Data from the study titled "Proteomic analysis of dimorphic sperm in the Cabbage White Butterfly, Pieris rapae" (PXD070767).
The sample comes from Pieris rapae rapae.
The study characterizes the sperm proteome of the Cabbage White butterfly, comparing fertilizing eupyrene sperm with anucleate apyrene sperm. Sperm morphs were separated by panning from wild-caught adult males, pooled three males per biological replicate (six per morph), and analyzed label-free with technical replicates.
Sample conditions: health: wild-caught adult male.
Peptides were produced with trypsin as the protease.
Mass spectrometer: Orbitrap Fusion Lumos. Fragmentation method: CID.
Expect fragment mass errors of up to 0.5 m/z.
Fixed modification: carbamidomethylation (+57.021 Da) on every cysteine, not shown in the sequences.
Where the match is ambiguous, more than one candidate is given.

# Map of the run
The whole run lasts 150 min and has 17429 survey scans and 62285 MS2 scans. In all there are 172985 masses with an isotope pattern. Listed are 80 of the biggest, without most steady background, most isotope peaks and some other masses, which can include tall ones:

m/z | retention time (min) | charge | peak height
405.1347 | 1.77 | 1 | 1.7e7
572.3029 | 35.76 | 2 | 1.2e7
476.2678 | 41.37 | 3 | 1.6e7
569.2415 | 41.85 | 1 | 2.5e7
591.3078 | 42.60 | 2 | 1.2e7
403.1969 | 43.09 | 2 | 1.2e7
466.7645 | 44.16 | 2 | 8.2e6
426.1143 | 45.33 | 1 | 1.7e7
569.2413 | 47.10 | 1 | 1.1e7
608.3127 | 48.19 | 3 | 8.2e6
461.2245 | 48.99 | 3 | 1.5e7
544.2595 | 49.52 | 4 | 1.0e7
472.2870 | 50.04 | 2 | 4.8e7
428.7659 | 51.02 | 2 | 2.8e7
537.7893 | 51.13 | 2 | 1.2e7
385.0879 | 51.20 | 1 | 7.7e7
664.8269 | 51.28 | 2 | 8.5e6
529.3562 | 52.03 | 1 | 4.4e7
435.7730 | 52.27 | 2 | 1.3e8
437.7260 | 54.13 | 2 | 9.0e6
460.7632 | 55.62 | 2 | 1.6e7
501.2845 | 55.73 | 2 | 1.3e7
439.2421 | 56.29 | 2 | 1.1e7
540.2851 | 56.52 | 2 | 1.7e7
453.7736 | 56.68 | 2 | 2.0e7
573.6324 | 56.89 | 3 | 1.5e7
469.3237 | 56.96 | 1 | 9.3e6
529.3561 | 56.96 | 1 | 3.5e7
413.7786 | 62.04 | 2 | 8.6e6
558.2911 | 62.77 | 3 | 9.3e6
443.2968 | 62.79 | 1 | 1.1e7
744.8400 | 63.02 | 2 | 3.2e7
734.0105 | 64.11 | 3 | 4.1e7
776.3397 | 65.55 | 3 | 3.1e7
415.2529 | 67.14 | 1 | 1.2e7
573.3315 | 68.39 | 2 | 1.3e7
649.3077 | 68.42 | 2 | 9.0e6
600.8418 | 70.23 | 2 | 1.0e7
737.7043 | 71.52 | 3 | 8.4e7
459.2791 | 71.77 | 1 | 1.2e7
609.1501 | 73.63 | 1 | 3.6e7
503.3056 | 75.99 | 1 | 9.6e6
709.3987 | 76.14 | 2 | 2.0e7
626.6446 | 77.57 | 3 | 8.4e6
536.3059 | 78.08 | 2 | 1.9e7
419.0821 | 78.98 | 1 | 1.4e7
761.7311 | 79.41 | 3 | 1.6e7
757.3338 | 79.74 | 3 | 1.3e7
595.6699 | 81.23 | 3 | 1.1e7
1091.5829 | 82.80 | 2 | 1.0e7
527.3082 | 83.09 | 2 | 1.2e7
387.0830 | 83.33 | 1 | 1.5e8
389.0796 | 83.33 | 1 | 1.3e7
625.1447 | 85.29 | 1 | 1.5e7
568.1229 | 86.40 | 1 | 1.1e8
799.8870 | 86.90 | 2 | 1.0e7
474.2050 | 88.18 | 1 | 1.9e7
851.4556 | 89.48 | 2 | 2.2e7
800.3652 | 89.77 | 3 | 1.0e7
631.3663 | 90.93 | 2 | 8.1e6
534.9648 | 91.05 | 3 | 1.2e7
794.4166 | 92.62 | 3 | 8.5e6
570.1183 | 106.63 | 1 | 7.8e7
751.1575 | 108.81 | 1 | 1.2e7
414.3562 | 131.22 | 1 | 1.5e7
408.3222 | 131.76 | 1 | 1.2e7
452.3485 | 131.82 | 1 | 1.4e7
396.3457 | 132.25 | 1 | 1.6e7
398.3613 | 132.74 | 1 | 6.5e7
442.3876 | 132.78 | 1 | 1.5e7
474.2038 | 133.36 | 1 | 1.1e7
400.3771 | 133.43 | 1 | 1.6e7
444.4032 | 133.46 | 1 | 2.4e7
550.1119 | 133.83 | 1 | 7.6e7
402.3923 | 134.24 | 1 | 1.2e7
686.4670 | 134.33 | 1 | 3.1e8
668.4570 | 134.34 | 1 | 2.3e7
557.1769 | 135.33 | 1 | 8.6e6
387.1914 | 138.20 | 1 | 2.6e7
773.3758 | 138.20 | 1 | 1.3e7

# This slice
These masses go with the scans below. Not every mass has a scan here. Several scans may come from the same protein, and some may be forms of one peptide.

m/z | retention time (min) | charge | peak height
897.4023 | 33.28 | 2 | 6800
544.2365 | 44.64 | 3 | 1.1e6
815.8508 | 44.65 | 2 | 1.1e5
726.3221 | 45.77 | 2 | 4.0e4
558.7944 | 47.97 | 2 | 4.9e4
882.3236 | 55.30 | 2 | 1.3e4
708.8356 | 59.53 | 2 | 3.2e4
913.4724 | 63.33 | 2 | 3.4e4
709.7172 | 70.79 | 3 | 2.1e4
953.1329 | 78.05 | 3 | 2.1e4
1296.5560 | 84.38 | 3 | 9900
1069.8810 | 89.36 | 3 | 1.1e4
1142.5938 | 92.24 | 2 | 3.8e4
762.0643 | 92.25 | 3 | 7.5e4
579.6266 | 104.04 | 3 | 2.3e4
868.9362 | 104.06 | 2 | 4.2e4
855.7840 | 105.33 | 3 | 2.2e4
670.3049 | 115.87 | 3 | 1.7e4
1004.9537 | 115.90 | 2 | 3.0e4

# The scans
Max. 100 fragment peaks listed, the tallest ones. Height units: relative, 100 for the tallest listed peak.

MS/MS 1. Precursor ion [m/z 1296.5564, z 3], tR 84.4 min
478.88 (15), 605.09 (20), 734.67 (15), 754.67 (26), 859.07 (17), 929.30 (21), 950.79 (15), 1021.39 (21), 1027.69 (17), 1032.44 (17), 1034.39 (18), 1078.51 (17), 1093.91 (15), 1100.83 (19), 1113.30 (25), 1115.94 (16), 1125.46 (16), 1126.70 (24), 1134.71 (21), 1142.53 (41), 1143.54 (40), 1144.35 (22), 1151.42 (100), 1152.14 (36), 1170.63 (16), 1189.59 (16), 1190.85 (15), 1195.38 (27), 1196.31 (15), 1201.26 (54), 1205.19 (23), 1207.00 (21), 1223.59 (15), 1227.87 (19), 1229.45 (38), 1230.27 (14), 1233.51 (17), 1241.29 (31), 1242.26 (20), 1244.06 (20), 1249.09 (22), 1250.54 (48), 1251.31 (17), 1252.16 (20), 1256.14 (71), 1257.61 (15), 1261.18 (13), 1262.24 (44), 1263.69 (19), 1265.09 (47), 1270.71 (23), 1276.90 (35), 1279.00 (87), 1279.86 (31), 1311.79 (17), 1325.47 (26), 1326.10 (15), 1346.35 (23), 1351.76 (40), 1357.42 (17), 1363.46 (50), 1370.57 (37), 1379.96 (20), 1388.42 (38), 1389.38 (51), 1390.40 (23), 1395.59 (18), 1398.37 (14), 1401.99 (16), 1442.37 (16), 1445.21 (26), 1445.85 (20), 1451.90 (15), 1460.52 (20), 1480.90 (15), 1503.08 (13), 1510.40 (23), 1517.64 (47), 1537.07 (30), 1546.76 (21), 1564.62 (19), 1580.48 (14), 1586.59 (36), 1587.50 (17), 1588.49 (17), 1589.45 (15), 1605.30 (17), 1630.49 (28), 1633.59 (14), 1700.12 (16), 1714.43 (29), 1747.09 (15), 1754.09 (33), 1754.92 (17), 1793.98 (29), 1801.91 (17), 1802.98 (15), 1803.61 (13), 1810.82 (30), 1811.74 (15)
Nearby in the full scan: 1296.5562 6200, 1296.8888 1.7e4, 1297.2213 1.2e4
Candidate sequences:
1. GFGTNFRFPTSGGASGGTGTSGGDQPTFQEEGADDDLYS: 0.90
Protein: vesicle-fusing ATPase (PMACD_LOCUS12450, A0A821VZP6, Pieris macdunnoughi)
Interpreted peaks: b20²⁺ (929.30); b24-H2O²⁺ (1078.51); y10 (1113.30); b10 (1125.46); b25-H2O²⁺ (1142.53); b25²⁺ (1151.42); b11-NH3 (1195.38); b11-NH3 13C (1196.31); y11 (1241.29); y11 13C (1242.26); b27²⁺ (1250.54); y12 (1388.42); b31²⁺ (1517.64); y14 (1586.59); y14 13C (1587.50); y15 (1714.43); b36²⁺ (1754.09)

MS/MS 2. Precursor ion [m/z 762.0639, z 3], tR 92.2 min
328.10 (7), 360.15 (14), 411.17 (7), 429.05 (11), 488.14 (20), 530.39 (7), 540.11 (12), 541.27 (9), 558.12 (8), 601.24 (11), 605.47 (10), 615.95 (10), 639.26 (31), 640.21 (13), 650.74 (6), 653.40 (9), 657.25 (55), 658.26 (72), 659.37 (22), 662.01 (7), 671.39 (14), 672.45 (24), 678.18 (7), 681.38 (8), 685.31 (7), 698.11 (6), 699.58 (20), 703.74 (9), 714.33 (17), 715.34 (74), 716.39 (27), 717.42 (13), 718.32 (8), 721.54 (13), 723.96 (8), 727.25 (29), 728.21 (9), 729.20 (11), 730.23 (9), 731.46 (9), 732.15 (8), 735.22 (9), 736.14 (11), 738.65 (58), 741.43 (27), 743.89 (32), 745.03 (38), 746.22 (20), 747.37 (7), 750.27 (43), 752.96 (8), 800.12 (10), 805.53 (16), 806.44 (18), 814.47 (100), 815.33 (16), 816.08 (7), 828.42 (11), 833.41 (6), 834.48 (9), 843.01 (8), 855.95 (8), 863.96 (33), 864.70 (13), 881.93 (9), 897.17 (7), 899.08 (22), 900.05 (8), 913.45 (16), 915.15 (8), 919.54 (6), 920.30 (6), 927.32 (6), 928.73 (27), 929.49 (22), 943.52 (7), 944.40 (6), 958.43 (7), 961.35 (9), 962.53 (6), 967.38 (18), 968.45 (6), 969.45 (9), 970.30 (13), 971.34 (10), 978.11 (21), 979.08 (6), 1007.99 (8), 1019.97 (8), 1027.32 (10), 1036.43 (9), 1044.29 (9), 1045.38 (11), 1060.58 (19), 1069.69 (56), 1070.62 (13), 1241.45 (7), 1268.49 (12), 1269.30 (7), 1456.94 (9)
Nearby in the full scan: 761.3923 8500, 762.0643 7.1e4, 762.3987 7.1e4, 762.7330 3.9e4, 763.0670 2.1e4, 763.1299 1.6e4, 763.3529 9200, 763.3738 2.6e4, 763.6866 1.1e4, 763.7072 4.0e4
Candidate sequences:
1. ETVVEVPNVSWTDIGGLQNVK: 0.99
Protein: vesicle-fusing ATPase (PMACD_LOCUS12450, A0A821VZP6, Pieris macdunnoughi)
Interpreted peaks: y3 (360.15); b4-H2O (411.17); b4 (429.05); y4 (488.14); b5 (558.12); y5 (601.24); y11²⁺ (615.95); b6-H2O (639.26); b6-H2O 13C (640.21); b6 (657.25); y6 (658.26); b12²⁺ (671.39); y7 (715.34); y7 13C (716.39); b13²⁺ (729.20); y15²⁺ (814.47); y8 (828.42); b16-H2O²⁺ (833.41); y16²⁺ (863.96); b17²⁺ (899.08); y17-H2O²⁺ (919.54); y9 (943.52); b9 (967.38); b9 13C (968.45); y18²⁺ (978.11); b19²⁺ (1019.97); b10-H2O (1036.43); b20-H2O²⁺ (1060.58); b20²⁺ (1069.69)

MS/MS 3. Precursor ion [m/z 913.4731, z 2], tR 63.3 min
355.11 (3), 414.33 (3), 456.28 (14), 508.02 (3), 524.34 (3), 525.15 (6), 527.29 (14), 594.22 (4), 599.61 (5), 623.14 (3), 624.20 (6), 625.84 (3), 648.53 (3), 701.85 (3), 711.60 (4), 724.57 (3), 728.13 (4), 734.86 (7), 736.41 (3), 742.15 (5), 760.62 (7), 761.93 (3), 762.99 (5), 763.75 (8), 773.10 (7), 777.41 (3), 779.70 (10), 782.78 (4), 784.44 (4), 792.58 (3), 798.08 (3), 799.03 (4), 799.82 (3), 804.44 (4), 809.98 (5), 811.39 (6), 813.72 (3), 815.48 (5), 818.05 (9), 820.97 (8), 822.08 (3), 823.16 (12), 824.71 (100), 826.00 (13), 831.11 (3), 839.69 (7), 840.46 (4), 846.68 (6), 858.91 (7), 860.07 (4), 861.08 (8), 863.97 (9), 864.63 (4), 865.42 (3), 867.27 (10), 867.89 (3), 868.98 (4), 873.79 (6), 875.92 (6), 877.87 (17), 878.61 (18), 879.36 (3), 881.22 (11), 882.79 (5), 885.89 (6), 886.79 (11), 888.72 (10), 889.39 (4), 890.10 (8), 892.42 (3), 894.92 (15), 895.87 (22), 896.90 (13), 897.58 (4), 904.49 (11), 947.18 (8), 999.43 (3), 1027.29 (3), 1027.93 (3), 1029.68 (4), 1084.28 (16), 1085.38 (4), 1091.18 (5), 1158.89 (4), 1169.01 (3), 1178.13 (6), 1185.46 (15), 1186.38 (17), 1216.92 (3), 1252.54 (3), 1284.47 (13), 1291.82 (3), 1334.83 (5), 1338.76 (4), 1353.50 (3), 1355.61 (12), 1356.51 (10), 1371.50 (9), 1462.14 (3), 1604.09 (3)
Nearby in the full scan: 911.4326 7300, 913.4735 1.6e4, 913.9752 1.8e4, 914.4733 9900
Candidate sequences:
1. QGSVVAVTGDGVNDAPALR: 0.99
Protein: Na(+)/K(+)-exchanging ATPase (PIBRA_LOCUS1019, A0A9P0SVV3, Pieris brassicae)
Interpreted peaks: b4-NH3 (355.11); y4 (456.28); b6-H2O (524.34); b6-NH3 (525.15); y5 (527.29); b7-H2O (623.14); y17²⁺ (820.97); precursor-H2O²⁺ (904.49); y10 (1027.29); y11 (1084.28); y11 13C (1085.38); y12 (1185.46); y13 (1284.47); b15-NH3 (1353.50); y14 (1355.61); y14 13C (1356.51)

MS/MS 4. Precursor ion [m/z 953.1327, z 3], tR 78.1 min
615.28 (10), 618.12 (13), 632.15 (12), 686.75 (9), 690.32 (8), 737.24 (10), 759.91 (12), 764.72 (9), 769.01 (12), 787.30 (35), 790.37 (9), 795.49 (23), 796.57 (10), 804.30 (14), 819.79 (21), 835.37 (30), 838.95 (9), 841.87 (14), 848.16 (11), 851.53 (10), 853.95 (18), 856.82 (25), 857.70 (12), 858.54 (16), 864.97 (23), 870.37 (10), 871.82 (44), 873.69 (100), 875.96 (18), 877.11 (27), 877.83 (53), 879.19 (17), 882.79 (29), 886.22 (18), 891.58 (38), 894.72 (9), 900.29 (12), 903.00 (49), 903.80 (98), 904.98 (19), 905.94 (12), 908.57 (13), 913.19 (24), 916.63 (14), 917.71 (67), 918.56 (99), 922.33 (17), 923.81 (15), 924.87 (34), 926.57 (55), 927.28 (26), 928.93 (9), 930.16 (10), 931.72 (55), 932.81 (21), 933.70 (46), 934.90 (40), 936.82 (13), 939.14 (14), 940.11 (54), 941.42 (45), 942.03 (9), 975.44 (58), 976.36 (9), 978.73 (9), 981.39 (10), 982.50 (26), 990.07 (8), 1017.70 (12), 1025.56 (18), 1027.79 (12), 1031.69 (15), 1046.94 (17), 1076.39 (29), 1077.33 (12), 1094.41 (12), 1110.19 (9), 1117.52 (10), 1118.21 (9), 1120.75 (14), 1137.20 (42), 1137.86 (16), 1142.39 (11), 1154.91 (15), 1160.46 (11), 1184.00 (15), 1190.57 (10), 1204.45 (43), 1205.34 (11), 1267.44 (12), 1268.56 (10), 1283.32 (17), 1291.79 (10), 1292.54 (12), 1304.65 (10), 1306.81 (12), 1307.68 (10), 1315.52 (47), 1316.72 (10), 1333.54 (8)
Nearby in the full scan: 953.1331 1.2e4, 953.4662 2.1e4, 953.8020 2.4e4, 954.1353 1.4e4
Candidate sequences:
1. NLPYSGHLVSTVNNGDITGNWNDLTR: 0.99
Protein: Uncharacterized protein (A0A220K8I5, Pieris rapae)
Interpreted peaks: y14²⁺ (795.49); y6 (804.30); y24³⁺ (877.83); b17²⁺ (891.58); y7 (918.56); y17²⁺ (939.14); b18²⁺ (942.03); y8 (975.44); y8 13C (976.36); b20²⁺ (1027.79); b21²⁺ (1120.75); y21²⁺ (1142.39); y23²⁺ (1267.44); b24²⁺ (1291.79); y11 (1304.65); y24²⁺ (1315.52)

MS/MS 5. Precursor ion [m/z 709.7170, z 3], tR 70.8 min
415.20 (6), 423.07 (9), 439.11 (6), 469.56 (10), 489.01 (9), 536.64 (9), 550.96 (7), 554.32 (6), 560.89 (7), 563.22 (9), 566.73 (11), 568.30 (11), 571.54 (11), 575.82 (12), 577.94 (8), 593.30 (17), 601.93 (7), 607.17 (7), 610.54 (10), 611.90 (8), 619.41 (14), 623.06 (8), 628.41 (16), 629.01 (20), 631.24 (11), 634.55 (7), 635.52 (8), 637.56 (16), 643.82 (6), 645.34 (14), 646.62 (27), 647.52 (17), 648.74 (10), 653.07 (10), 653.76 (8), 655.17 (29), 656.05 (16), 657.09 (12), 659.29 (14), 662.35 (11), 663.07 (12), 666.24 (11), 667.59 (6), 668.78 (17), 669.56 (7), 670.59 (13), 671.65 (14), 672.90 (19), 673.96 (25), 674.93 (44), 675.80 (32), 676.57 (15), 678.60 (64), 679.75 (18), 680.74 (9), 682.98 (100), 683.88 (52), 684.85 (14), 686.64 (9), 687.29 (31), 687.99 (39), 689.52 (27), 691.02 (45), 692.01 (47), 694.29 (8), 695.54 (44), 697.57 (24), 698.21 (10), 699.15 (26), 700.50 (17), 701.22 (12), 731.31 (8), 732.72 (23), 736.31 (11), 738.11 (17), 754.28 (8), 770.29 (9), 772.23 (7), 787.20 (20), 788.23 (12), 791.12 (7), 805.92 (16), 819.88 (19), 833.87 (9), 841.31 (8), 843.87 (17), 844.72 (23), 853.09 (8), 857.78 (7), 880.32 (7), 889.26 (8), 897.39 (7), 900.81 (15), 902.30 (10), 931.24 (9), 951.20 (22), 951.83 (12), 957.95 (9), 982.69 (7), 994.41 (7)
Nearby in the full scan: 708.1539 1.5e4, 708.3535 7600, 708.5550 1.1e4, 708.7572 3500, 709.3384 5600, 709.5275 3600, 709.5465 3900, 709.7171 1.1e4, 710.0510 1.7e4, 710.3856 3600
Candidate sequences:
1. LLTLIVTGARDEEAGVDQAR: 0.90
Protein: Annexin (PMACD_LOCUS13909, A0A821WUZ2, Pieris macdunnoughi)
Interpreted peaks: b5 (554.32); b6-H2O (635.52); y6 (645.34); y13²⁺ (687.29); y14²⁺ (738.11); y18²⁺ (951.20)

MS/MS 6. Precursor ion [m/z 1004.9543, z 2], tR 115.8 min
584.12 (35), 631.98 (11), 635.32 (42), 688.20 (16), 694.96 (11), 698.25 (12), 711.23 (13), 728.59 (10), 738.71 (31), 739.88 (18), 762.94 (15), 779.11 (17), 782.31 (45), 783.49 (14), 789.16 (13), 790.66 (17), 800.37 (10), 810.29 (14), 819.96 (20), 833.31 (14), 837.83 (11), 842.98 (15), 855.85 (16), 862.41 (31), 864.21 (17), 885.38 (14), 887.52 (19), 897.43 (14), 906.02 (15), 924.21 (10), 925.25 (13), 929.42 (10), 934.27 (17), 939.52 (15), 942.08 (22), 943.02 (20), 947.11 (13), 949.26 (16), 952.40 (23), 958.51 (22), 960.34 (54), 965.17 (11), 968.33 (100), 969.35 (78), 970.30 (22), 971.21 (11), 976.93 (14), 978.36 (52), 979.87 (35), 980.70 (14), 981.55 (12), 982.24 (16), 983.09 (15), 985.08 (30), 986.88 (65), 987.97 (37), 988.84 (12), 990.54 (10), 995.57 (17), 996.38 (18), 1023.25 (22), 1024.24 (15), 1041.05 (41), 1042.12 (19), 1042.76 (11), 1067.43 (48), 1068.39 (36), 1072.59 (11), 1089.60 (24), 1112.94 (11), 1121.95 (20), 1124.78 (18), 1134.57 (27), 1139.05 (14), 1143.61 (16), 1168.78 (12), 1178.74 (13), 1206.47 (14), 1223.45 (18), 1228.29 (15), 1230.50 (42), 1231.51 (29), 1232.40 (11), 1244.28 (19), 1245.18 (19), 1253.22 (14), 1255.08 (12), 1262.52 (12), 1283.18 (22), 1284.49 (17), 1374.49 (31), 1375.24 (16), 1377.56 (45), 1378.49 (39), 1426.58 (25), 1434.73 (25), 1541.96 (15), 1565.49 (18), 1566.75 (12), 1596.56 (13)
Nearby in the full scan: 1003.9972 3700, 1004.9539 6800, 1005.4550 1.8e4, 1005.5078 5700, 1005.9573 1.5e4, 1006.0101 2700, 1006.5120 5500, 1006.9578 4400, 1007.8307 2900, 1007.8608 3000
Candidate sequences:
1. GPCEGMFYVWFFDVVR: 0.99
Protein: BPTI/Kunitz inhibitor domain-containing protein (PMACD_LOCUS11749, A0A821VI85, Pieris macdunnoughi)
Interpreted peaks: b6 (631.98); y5 (635.32); b7 (779.11); y6 (782.31); y6 13C (783.49); b8-H2O (924.21); y7 (968.33); y7 13C (969.35); b9-H2O (1023.25); b9-H2O 13C (1024.24); y8 (1067.43); y8 13C (1068.39); y9 (1230.50); y9 13C (1231.51); b11 (1374.49); y10 (1377.56); y10 13C (1378.49); y12 (1565.49)

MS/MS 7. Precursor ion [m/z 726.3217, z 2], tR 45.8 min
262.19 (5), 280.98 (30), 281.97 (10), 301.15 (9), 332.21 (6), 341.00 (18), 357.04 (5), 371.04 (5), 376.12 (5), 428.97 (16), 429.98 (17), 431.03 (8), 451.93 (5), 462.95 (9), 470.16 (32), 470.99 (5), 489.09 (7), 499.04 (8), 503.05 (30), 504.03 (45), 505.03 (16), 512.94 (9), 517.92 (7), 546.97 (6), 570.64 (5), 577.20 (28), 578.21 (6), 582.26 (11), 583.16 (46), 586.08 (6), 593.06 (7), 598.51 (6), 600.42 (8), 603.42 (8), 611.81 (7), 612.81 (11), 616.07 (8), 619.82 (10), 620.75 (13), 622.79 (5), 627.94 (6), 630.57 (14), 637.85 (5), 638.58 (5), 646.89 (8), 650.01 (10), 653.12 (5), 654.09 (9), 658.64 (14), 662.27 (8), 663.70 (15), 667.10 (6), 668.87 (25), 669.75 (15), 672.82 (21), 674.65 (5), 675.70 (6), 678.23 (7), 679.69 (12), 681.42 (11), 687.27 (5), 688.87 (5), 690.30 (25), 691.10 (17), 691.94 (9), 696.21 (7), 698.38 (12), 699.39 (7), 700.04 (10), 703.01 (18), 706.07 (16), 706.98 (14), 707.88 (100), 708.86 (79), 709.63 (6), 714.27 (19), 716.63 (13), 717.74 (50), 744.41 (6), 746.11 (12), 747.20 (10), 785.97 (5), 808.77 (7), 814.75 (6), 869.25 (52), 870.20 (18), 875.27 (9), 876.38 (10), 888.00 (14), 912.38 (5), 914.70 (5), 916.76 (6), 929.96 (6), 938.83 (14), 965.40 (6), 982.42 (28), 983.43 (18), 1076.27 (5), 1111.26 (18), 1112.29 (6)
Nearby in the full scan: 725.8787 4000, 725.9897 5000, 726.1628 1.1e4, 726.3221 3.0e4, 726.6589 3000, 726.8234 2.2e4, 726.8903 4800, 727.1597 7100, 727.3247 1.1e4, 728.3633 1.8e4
Candidate sequences:
1. DPQELYENSNSR: 0.99
Protein: Uncharacterized protein (A0A220K8I5, Pieris rapae)
Interpreted peaks: y2 (262.19); b3 (341.00); y3 (376.12); b4-H2O (451.93); y4 (462.95); b4 (470.16); b4 13C (470.99); y5 (577.20); y5 13C (578.21); b5 (583.16); y11²⁺ (668.87); y6 (706.07); b6 (746.11); y7 (869.25); y7 13C (870.20); b7 (875.27); y8-NH3 (965.40); y8 (982.42); y8 13C (983.43); b9 (1076.27); y9 (1111.26); y9 13C (1112.29)

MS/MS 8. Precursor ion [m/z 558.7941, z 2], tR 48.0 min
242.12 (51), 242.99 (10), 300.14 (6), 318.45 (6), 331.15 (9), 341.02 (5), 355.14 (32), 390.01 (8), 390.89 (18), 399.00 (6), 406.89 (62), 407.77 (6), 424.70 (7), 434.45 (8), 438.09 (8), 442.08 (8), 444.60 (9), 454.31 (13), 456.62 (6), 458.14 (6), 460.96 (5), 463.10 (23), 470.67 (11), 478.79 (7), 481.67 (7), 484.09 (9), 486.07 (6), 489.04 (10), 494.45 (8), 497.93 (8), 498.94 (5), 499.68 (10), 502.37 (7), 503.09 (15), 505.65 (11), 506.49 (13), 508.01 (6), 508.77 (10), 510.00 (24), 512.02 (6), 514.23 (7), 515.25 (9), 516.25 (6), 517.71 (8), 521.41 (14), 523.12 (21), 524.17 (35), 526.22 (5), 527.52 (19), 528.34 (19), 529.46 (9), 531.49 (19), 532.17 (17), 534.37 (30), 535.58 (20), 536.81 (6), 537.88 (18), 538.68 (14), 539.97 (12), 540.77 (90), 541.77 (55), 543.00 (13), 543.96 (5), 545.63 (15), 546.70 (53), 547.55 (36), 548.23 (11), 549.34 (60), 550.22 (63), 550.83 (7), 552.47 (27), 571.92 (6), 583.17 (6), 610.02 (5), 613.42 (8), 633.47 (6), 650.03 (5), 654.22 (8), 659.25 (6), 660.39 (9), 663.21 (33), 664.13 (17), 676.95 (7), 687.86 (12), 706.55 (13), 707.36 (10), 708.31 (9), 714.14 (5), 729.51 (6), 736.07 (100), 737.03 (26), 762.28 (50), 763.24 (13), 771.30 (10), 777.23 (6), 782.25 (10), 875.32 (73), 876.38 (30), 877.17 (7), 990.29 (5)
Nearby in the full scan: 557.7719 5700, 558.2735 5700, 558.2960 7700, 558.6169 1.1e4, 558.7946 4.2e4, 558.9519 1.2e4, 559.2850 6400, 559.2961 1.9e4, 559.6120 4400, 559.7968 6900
Candidate sequences:
1. LQIVEACQR: 0.99
Protein: Na(+)/K(+)-exchanging ATPase (PIBRA_LOCUS1019, A0A9P0SVV3, Pieris brassicae)
Interpreted peaks: b2 (242.12); b3 (355.14); b4 (454.31); y3 (463.10); b6 (654.22); y5 (663.21); y5 13C (664.13); y6 (762.28); y6 13C (763.24); y7 (875.32); y7 13C (876.38)

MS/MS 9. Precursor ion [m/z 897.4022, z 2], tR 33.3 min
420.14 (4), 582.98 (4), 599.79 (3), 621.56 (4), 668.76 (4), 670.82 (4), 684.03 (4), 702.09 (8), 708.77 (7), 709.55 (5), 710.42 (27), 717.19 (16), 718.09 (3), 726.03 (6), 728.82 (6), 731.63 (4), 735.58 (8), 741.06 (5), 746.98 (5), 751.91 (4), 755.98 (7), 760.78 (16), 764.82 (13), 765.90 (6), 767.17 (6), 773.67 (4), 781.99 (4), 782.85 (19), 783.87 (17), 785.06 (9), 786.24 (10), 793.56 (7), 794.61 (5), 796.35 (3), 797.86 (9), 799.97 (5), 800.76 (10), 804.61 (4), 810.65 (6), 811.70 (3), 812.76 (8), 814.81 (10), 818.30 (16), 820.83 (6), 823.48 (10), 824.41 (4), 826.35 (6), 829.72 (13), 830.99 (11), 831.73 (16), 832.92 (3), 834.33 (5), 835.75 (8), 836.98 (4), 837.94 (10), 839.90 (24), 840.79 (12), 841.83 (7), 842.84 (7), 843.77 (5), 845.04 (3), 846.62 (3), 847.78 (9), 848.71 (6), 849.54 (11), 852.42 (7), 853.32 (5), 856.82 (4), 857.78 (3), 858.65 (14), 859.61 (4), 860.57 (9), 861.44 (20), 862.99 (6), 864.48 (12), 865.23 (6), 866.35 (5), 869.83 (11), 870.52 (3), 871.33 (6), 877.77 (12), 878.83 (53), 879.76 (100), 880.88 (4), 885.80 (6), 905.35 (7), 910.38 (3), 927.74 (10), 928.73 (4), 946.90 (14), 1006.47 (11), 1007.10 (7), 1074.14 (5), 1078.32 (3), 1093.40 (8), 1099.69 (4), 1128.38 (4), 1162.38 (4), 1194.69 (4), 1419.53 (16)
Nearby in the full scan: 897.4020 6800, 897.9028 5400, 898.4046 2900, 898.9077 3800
Candidate sequences:
1. TGDTPQTSTSTPEAGESK: 0.90
Protein: UV excision repair protein RAD23 (PIBRA_LOCUS8495, A0A9P0TLD4, Pieris brassicae)
Interpreted peaks: y4 (420.14); y14²⁺ (710.42); y7 (717.19); y7 13C (718.09); y15²⁺ (760.78); y8 (818.30); y17-H2O²⁺ (837.94); b9-H2O (871.33); y9 (905.35); y10 (1006.47); y11 (1093.40); y14 (1419.53)

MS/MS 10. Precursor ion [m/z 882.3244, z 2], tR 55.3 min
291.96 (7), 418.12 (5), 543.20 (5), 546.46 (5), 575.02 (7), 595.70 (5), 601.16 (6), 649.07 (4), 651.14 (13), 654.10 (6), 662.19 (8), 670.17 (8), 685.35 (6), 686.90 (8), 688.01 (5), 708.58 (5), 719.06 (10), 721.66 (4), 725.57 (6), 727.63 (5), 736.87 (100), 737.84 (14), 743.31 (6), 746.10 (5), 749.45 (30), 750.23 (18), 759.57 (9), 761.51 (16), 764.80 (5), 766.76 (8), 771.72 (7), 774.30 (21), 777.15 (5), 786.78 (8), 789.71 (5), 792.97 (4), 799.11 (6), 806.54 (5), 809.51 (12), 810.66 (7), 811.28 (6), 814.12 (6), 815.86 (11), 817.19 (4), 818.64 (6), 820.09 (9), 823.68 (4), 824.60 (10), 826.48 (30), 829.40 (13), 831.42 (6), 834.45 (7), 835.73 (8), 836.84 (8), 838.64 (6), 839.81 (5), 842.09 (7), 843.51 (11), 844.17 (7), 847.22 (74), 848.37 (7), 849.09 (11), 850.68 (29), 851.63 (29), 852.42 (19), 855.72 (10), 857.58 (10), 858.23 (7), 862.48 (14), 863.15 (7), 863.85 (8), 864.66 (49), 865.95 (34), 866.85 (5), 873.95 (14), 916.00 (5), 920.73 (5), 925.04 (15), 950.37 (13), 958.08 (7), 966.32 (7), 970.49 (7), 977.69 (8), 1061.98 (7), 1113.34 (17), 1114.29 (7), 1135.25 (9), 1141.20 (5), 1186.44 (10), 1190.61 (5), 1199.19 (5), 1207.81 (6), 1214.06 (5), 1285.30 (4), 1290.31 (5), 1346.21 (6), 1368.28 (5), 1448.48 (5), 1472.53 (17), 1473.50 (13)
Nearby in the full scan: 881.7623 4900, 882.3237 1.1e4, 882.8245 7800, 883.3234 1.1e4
Candidate sequences:
1. CMPMMYSGCGGNENR: 0.99
Protein: BPTI/Kunitz inhibitor domain-containing protein (PMACD_LOCUS11749, A0A821VI85, Pieris macdunnoughi)
Interpreted peaks: b2 (291.96); y3 (418.12); b5 (651.14); y13²⁺ (736.87); b6 (814.12); y8 (863.15); y9 (950.37); y10 (1113.34); y10 13C (1114.29); y13 (1472.53); y13 13C (1473.50)

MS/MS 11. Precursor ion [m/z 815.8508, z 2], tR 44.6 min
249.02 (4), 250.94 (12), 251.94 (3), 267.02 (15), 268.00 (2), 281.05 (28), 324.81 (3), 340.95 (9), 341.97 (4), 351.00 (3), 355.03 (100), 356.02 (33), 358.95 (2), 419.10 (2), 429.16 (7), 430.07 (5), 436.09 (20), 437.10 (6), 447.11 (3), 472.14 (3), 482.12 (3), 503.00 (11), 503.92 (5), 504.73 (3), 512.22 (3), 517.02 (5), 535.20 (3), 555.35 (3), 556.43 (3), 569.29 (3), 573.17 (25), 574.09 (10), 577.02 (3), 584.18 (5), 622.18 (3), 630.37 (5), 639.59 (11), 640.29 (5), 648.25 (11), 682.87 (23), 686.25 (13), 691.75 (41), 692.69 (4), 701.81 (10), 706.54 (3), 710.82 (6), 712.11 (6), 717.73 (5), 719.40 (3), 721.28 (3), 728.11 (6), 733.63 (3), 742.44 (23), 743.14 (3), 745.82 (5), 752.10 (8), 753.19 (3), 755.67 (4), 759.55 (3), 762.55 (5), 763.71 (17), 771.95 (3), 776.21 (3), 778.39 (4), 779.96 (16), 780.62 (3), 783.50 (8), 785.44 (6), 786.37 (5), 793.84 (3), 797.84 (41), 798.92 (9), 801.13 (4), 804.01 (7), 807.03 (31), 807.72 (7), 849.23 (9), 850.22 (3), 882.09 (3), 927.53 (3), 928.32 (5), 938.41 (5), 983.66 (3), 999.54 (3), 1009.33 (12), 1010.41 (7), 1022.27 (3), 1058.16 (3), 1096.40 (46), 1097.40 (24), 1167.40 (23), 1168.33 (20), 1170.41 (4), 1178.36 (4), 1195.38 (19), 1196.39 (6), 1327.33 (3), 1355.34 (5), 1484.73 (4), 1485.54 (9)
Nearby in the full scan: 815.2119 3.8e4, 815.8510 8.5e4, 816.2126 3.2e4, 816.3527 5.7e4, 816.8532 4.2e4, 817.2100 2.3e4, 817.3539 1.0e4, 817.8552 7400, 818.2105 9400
Candidate sequences:
1. FTSQASCYIHCEK: 0.99
Protein: BPTI/Kunitz inhibitor domain-containing protein (PMACD_LOCUS11749, A0A821VI85, Pieris macdunnoughi)
Interpreted peaks: b2 (249.02); y3-NH3 (419.10); y3 (436.09); y3 13C (437.10); b4-NH3 (447.11); b5 (535.20); y4 (573.17); y4 13C (574.09); y9²⁺ (584.18); b6 (622.18); y10²⁺ (648.25); y11-H2O²⁺ (682.87); y5 (686.25); y11²⁺ (691.75); y12²⁺ (742.44); precursor-H2O²⁺ (807.03); y6 (849.23); y6 13C (850.22); b8-NH3 (928.32); y7 (1009.33); y7 13C (1010.41); y8 (1096.40); y8 13C (1097.40); y9 (1167.40); y9 13C (1168.33); b10-NH3 (1178.36); b10 (1195.38); b10 13C (1196.39)

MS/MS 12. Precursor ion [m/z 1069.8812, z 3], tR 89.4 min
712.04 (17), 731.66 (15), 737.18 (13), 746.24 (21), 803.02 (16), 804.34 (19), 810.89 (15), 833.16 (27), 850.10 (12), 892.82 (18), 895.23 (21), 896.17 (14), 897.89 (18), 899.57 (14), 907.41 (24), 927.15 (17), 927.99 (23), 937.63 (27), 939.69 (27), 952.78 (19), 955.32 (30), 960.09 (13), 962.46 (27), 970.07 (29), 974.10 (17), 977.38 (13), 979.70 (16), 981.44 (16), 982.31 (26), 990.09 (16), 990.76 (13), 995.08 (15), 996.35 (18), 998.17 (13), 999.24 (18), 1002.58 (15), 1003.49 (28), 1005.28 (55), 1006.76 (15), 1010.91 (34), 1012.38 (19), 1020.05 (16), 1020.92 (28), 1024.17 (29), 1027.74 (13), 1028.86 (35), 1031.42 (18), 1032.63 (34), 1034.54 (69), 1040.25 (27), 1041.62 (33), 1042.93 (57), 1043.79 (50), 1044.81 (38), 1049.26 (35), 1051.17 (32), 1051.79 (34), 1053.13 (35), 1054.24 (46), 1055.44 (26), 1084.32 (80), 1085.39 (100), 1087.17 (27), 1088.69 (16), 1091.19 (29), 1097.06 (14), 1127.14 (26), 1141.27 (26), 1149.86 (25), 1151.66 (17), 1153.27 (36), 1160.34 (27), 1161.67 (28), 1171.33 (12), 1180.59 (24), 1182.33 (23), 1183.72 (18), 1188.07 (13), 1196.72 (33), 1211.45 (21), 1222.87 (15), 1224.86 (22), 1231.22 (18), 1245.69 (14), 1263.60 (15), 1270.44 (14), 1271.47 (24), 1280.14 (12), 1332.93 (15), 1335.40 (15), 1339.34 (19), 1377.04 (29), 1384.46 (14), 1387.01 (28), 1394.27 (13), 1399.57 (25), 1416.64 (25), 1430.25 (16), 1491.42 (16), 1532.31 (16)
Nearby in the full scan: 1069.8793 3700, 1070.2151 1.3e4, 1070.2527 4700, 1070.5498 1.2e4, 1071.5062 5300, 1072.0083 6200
Candidate sequences: not identified

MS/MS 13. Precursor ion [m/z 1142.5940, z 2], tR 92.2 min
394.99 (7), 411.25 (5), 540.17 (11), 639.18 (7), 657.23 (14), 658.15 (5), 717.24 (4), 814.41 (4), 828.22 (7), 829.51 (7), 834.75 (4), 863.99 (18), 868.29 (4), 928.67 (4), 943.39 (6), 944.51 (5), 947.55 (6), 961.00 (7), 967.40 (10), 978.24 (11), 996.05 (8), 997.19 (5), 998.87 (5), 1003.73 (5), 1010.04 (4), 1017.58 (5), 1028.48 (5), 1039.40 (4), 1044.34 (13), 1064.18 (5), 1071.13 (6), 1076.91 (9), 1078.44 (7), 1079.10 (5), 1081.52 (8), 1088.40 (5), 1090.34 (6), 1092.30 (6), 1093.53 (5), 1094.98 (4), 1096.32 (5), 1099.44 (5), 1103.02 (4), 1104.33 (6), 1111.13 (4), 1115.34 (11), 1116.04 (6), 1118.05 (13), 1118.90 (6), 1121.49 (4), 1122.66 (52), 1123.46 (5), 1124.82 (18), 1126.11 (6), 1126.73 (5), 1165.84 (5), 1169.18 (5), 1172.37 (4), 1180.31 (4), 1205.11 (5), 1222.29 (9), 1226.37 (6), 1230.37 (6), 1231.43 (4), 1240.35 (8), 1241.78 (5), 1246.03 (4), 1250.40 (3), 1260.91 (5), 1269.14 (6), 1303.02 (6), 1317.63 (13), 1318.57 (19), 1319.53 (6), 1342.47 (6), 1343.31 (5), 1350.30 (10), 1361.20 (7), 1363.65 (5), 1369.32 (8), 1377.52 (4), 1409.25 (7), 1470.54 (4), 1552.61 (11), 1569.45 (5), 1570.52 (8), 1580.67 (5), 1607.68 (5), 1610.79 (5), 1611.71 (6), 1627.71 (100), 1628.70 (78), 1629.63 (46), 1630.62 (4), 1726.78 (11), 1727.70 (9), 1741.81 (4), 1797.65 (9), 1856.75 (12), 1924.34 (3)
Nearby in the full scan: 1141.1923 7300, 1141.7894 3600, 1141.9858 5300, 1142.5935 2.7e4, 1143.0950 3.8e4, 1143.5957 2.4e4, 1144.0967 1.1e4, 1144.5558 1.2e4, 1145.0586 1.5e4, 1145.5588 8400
The same neutral mass as scan 2, in a different charge state and at about the same time. Recurring here: that scan's b6, b9, y9, y15²⁺, y16²⁺ and y18²⁺.
Candidate sequences:
1. ETVVEVPNVSWTDIGGLQNVK: 0.99
Protein: vesicle-fusing ATPase (PMACD_LOCUS12450, A0A821VZP6, Pieris macdunnoughi)
Interpreted peaks: b4-H2O (411.25); b5-H2O (540.17); b6-H2O (639.18); b6 (657.23); y15²⁺ (814.41); y16²⁺ (863.99); b8 (868.29); y9 (943.39); y9 13C (944.51); b9 (967.40); y18²⁺ (978.24); y10 (1044.34); y12 (1317.63); b14-NH3 (1552.61); y15-NH3 (1610.79); y15-NH3 13C (1611.71); y15 (1627.71); y15 13C (1628.70); y16 (1726.78); y16 13C (1727.70)

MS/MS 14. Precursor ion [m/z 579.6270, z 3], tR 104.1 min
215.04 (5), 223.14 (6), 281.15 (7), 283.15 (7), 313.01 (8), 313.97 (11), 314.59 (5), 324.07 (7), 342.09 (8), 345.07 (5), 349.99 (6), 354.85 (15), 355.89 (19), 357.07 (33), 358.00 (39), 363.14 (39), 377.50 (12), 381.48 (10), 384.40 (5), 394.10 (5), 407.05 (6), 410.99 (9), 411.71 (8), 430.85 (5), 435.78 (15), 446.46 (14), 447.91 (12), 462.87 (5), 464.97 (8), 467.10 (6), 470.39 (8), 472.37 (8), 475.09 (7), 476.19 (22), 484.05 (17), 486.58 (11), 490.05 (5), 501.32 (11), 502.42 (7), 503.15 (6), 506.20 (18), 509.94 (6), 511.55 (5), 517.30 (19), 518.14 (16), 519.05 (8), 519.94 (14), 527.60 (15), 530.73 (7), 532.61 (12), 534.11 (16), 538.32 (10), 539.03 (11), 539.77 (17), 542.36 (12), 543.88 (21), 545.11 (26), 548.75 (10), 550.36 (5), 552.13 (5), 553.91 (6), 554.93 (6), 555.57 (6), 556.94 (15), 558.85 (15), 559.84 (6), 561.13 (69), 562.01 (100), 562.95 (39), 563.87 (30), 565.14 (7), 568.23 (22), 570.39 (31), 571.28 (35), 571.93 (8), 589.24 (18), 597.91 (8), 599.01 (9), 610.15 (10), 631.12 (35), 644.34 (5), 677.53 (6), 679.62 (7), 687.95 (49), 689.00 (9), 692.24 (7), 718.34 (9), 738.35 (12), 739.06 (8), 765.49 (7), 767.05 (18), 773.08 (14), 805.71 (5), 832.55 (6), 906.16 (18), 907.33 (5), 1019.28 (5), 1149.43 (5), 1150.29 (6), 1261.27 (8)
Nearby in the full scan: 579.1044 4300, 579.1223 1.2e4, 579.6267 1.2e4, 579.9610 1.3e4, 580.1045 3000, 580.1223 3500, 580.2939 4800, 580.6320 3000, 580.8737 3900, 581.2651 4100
Candidate sequences:
1. GFGTDEDAIIEILTSR: 0.99
Protein: Annexin (PMACD_LOCUS13909, A0A821WUZ2, Pieris macdunnoughi)
Interpreted peaks: y3 or b4 (363.14); y4 (476.19); b10-H2O²⁺ (501.32); y10-H2O²⁺ (556.94); y5-H2O (571.28); y5 (589.24); b12²⁺ (631.12); y12²⁺ or b13²⁺ (687.95); y6 (718.34); y13²⁺ or b14²⁺ (738.35); y14²⁺ (767.05); b9 (906.16); b9 13C (907.33)

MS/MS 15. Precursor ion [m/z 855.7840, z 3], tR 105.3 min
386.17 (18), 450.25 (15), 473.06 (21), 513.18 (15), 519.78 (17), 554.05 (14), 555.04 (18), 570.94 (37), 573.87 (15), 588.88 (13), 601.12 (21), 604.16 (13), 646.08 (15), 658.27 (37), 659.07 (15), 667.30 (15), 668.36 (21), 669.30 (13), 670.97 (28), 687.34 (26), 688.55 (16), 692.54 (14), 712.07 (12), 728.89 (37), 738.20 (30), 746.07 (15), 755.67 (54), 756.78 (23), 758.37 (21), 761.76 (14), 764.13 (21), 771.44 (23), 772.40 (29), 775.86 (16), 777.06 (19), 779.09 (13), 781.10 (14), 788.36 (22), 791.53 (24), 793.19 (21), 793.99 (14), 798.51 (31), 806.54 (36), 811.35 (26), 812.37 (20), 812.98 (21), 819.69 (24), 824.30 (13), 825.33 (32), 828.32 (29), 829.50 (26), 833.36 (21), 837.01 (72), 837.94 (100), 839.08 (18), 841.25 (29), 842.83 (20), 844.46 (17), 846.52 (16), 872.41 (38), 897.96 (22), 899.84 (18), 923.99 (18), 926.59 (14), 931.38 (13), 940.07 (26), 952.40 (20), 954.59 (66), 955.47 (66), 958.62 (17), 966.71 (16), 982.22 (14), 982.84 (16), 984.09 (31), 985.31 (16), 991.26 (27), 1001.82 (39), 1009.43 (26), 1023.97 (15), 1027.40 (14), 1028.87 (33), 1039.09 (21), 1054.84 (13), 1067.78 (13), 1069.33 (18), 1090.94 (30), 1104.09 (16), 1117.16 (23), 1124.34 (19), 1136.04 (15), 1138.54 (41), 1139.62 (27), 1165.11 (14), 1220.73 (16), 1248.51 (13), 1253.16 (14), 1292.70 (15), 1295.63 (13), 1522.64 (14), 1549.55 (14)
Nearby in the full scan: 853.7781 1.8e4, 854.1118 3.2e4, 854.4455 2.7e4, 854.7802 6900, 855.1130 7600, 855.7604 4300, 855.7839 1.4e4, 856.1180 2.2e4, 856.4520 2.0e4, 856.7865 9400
Candidate sequences:
1. AMIQQDPSLLNTILQQIGQSNPR: 0.90
Protein: UV excision repair protein RAD23 (PIBRA_LOCUS8495, A0A9P0TLD4, Pieris brassicae)
Interpreted peaks: y3 (386.17); y4 (473.06); y10²⁺ (570.94); y5 (601.12); y6 (658.27); b6 (687.34); y7 (771.44); y14²⁺ (791.53); b16²⁺ (897.96); y17²⁺ (940.07); b17²⁺ (954.59); y9 (1027.40); b20²⁺ (1090.94); b21-H2O²⁺ (1138.54)

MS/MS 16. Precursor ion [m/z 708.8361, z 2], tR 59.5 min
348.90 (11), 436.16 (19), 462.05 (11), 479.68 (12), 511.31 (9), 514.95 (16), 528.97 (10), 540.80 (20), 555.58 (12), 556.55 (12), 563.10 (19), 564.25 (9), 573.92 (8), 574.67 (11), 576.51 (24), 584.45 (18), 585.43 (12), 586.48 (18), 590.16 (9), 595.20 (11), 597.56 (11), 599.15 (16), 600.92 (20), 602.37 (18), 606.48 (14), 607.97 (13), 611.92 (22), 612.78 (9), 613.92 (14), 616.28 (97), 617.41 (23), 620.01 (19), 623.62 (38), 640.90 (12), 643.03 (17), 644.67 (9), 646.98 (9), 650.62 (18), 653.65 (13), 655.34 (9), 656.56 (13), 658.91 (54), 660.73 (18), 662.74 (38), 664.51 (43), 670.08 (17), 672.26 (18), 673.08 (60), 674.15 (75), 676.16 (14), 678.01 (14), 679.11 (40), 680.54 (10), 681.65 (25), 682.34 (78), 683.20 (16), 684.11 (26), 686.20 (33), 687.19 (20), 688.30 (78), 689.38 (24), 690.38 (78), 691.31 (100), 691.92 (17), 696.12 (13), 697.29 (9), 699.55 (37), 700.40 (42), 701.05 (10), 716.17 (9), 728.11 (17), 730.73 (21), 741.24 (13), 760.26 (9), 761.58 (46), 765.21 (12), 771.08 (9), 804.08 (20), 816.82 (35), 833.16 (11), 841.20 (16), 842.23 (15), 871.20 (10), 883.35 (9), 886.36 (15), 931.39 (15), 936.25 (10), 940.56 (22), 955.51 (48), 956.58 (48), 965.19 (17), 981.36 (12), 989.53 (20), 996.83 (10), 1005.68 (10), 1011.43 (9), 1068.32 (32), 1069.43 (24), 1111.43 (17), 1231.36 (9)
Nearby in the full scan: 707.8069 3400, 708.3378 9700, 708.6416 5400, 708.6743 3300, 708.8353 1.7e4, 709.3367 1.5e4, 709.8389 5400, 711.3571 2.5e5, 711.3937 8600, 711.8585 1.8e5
Candidate sequences:
1. GQYLNQNYFNR: 0.99
Protein: Uncharacterized protein (A0A220K8I5, Pieris rapae)
Interpreted peaks: y3 (436.16); y4 (599.15); y9²⁺ (616.28); y10²⁺ (680.54); precursor-H2O²⁺ (699.55); y7 (955.51); b8 (981.36); y8 (1068.32); y8 13C (1069.43)

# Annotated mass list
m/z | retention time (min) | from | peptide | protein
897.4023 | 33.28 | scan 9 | TGDTPQTSTSTPEAGESK | UV excision repair protein RAD23 (A0A9P0TLD4)
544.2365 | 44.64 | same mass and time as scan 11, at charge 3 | FTSQASCYIHCEK | BPTI/Kunitz inhibitor domain-containing protein (A0A821VI85)
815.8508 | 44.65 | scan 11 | FTSQASCYIHCEK | BPTI/Kunitz inhibitor domain-containing protein (A0A821VI85)
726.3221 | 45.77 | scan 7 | DPQELYENSNSR | Uncharacterized protein (A0A220K8I5)
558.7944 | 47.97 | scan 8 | LQIVEACQR | Na(+)/K(+)-exchanging ATPase (A0A9P0SVV3)
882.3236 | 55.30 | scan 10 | CMPMMYSGCGGNENR | BPTI/Kunitz inhibitor domain-containing protein (A0A821VI85)
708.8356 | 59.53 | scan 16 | GQYLNQNYFNR | Uncharacterized protein (A0A220K8I5)
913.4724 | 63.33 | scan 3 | QGSVVAVTGDGVNDAPALR | Na(+)/K(+)-exchanging ATPase (A0A9P0SVV3)
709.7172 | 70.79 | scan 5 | LLTLIVTGARDEEAGVDQAR | Annexin (A0A821WUZ2)
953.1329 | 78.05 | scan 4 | NLPYSGHLVSTVNNGDITGNWNDLTR | Uncharacterized protein (A0A220K8I5)
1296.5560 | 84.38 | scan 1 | GFGTNFRFPTSGGASGGTGTSGGDQPTFQEEGADDDLYS | vesicle-fusing ATPase (A0A821VZP6)
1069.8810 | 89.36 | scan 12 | not assigned | -
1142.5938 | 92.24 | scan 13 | ETVVEVPNVSWTDIGGLQNVK | vesicle-fusing ATPase (A0A821VZP6)
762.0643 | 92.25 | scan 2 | ETVVEVPNVSWTDIGGLQNVK | vesicle-fusing ATPase (A0A821VZP6)
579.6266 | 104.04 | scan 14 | GFGTDEDAIIEILTSR | Annexin (A0A821WUZ2)
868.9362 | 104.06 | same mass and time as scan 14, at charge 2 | GFGTDEDAIIEILTSR | Annexin (A0A821WUZ2)
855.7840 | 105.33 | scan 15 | AMIQQDPSLLNTILQQIGQSNPR | UV excision repair protein RAD23 (A0A9P0TLD4)
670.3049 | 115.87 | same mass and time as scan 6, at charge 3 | GPCEGMFYVWFFDVVR | BPTI/Kunitz inhibitor domain-containing protein (A0A821VI85)
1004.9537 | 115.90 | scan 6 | GPCEGMFYVWFFDVVR | BPTI/Kunitz inhibitor domain-containing protein (A0A821VI85)

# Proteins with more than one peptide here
- Scans 1, 2 and 13: 2 peptides of vesicle-fusing ATPase (PMACD_LOCUS12450, A0A821VZP6, Pieris macdunnoughi). These scans cover residues 464-484 and 767-805 of its 805 residues.
- Scans 3 and 8: 2 peptides of Na(+)/K(+)-exchanging ATPase (PIBRA_LOCUS1019, A0A9P0SVV3, Pieris brassicae). These scans cover residues 819-846 of its 1070 residues.
- Scans 4, 7 and 16: 3 peptides of Uncharacterized protein (A0A220K8I5, Pieris rapae). These scans cover residues 23-34, 325-350 and 510-520 of its 824 residues.
- Scans 5 and 14: 2 peptides of Annexin (PMACD_LOCUS13909, A0A821WUZ2, Pieris macdunnoughi). These scans cover residues 30-45 and 152-171 of its 392 residues.
- Scans 6, 10 and 11: 3 peptides of BPTI/Kunitz inhibitor domain-containing protein (PMACD_LOCUS11749, A0A821VI85, Pieris macdunnoughi). These scans cover residues 51-66 and 69-96 of its 100 residues.
- Scans 9 and 15: 2 peptides of UV excision repair protein RAD23 (PIBRA_LOCUS8495, A0A9P0TLD4, Pieris brassicae). These scans cover residues 78-95 and 205-227 of its 325 residues.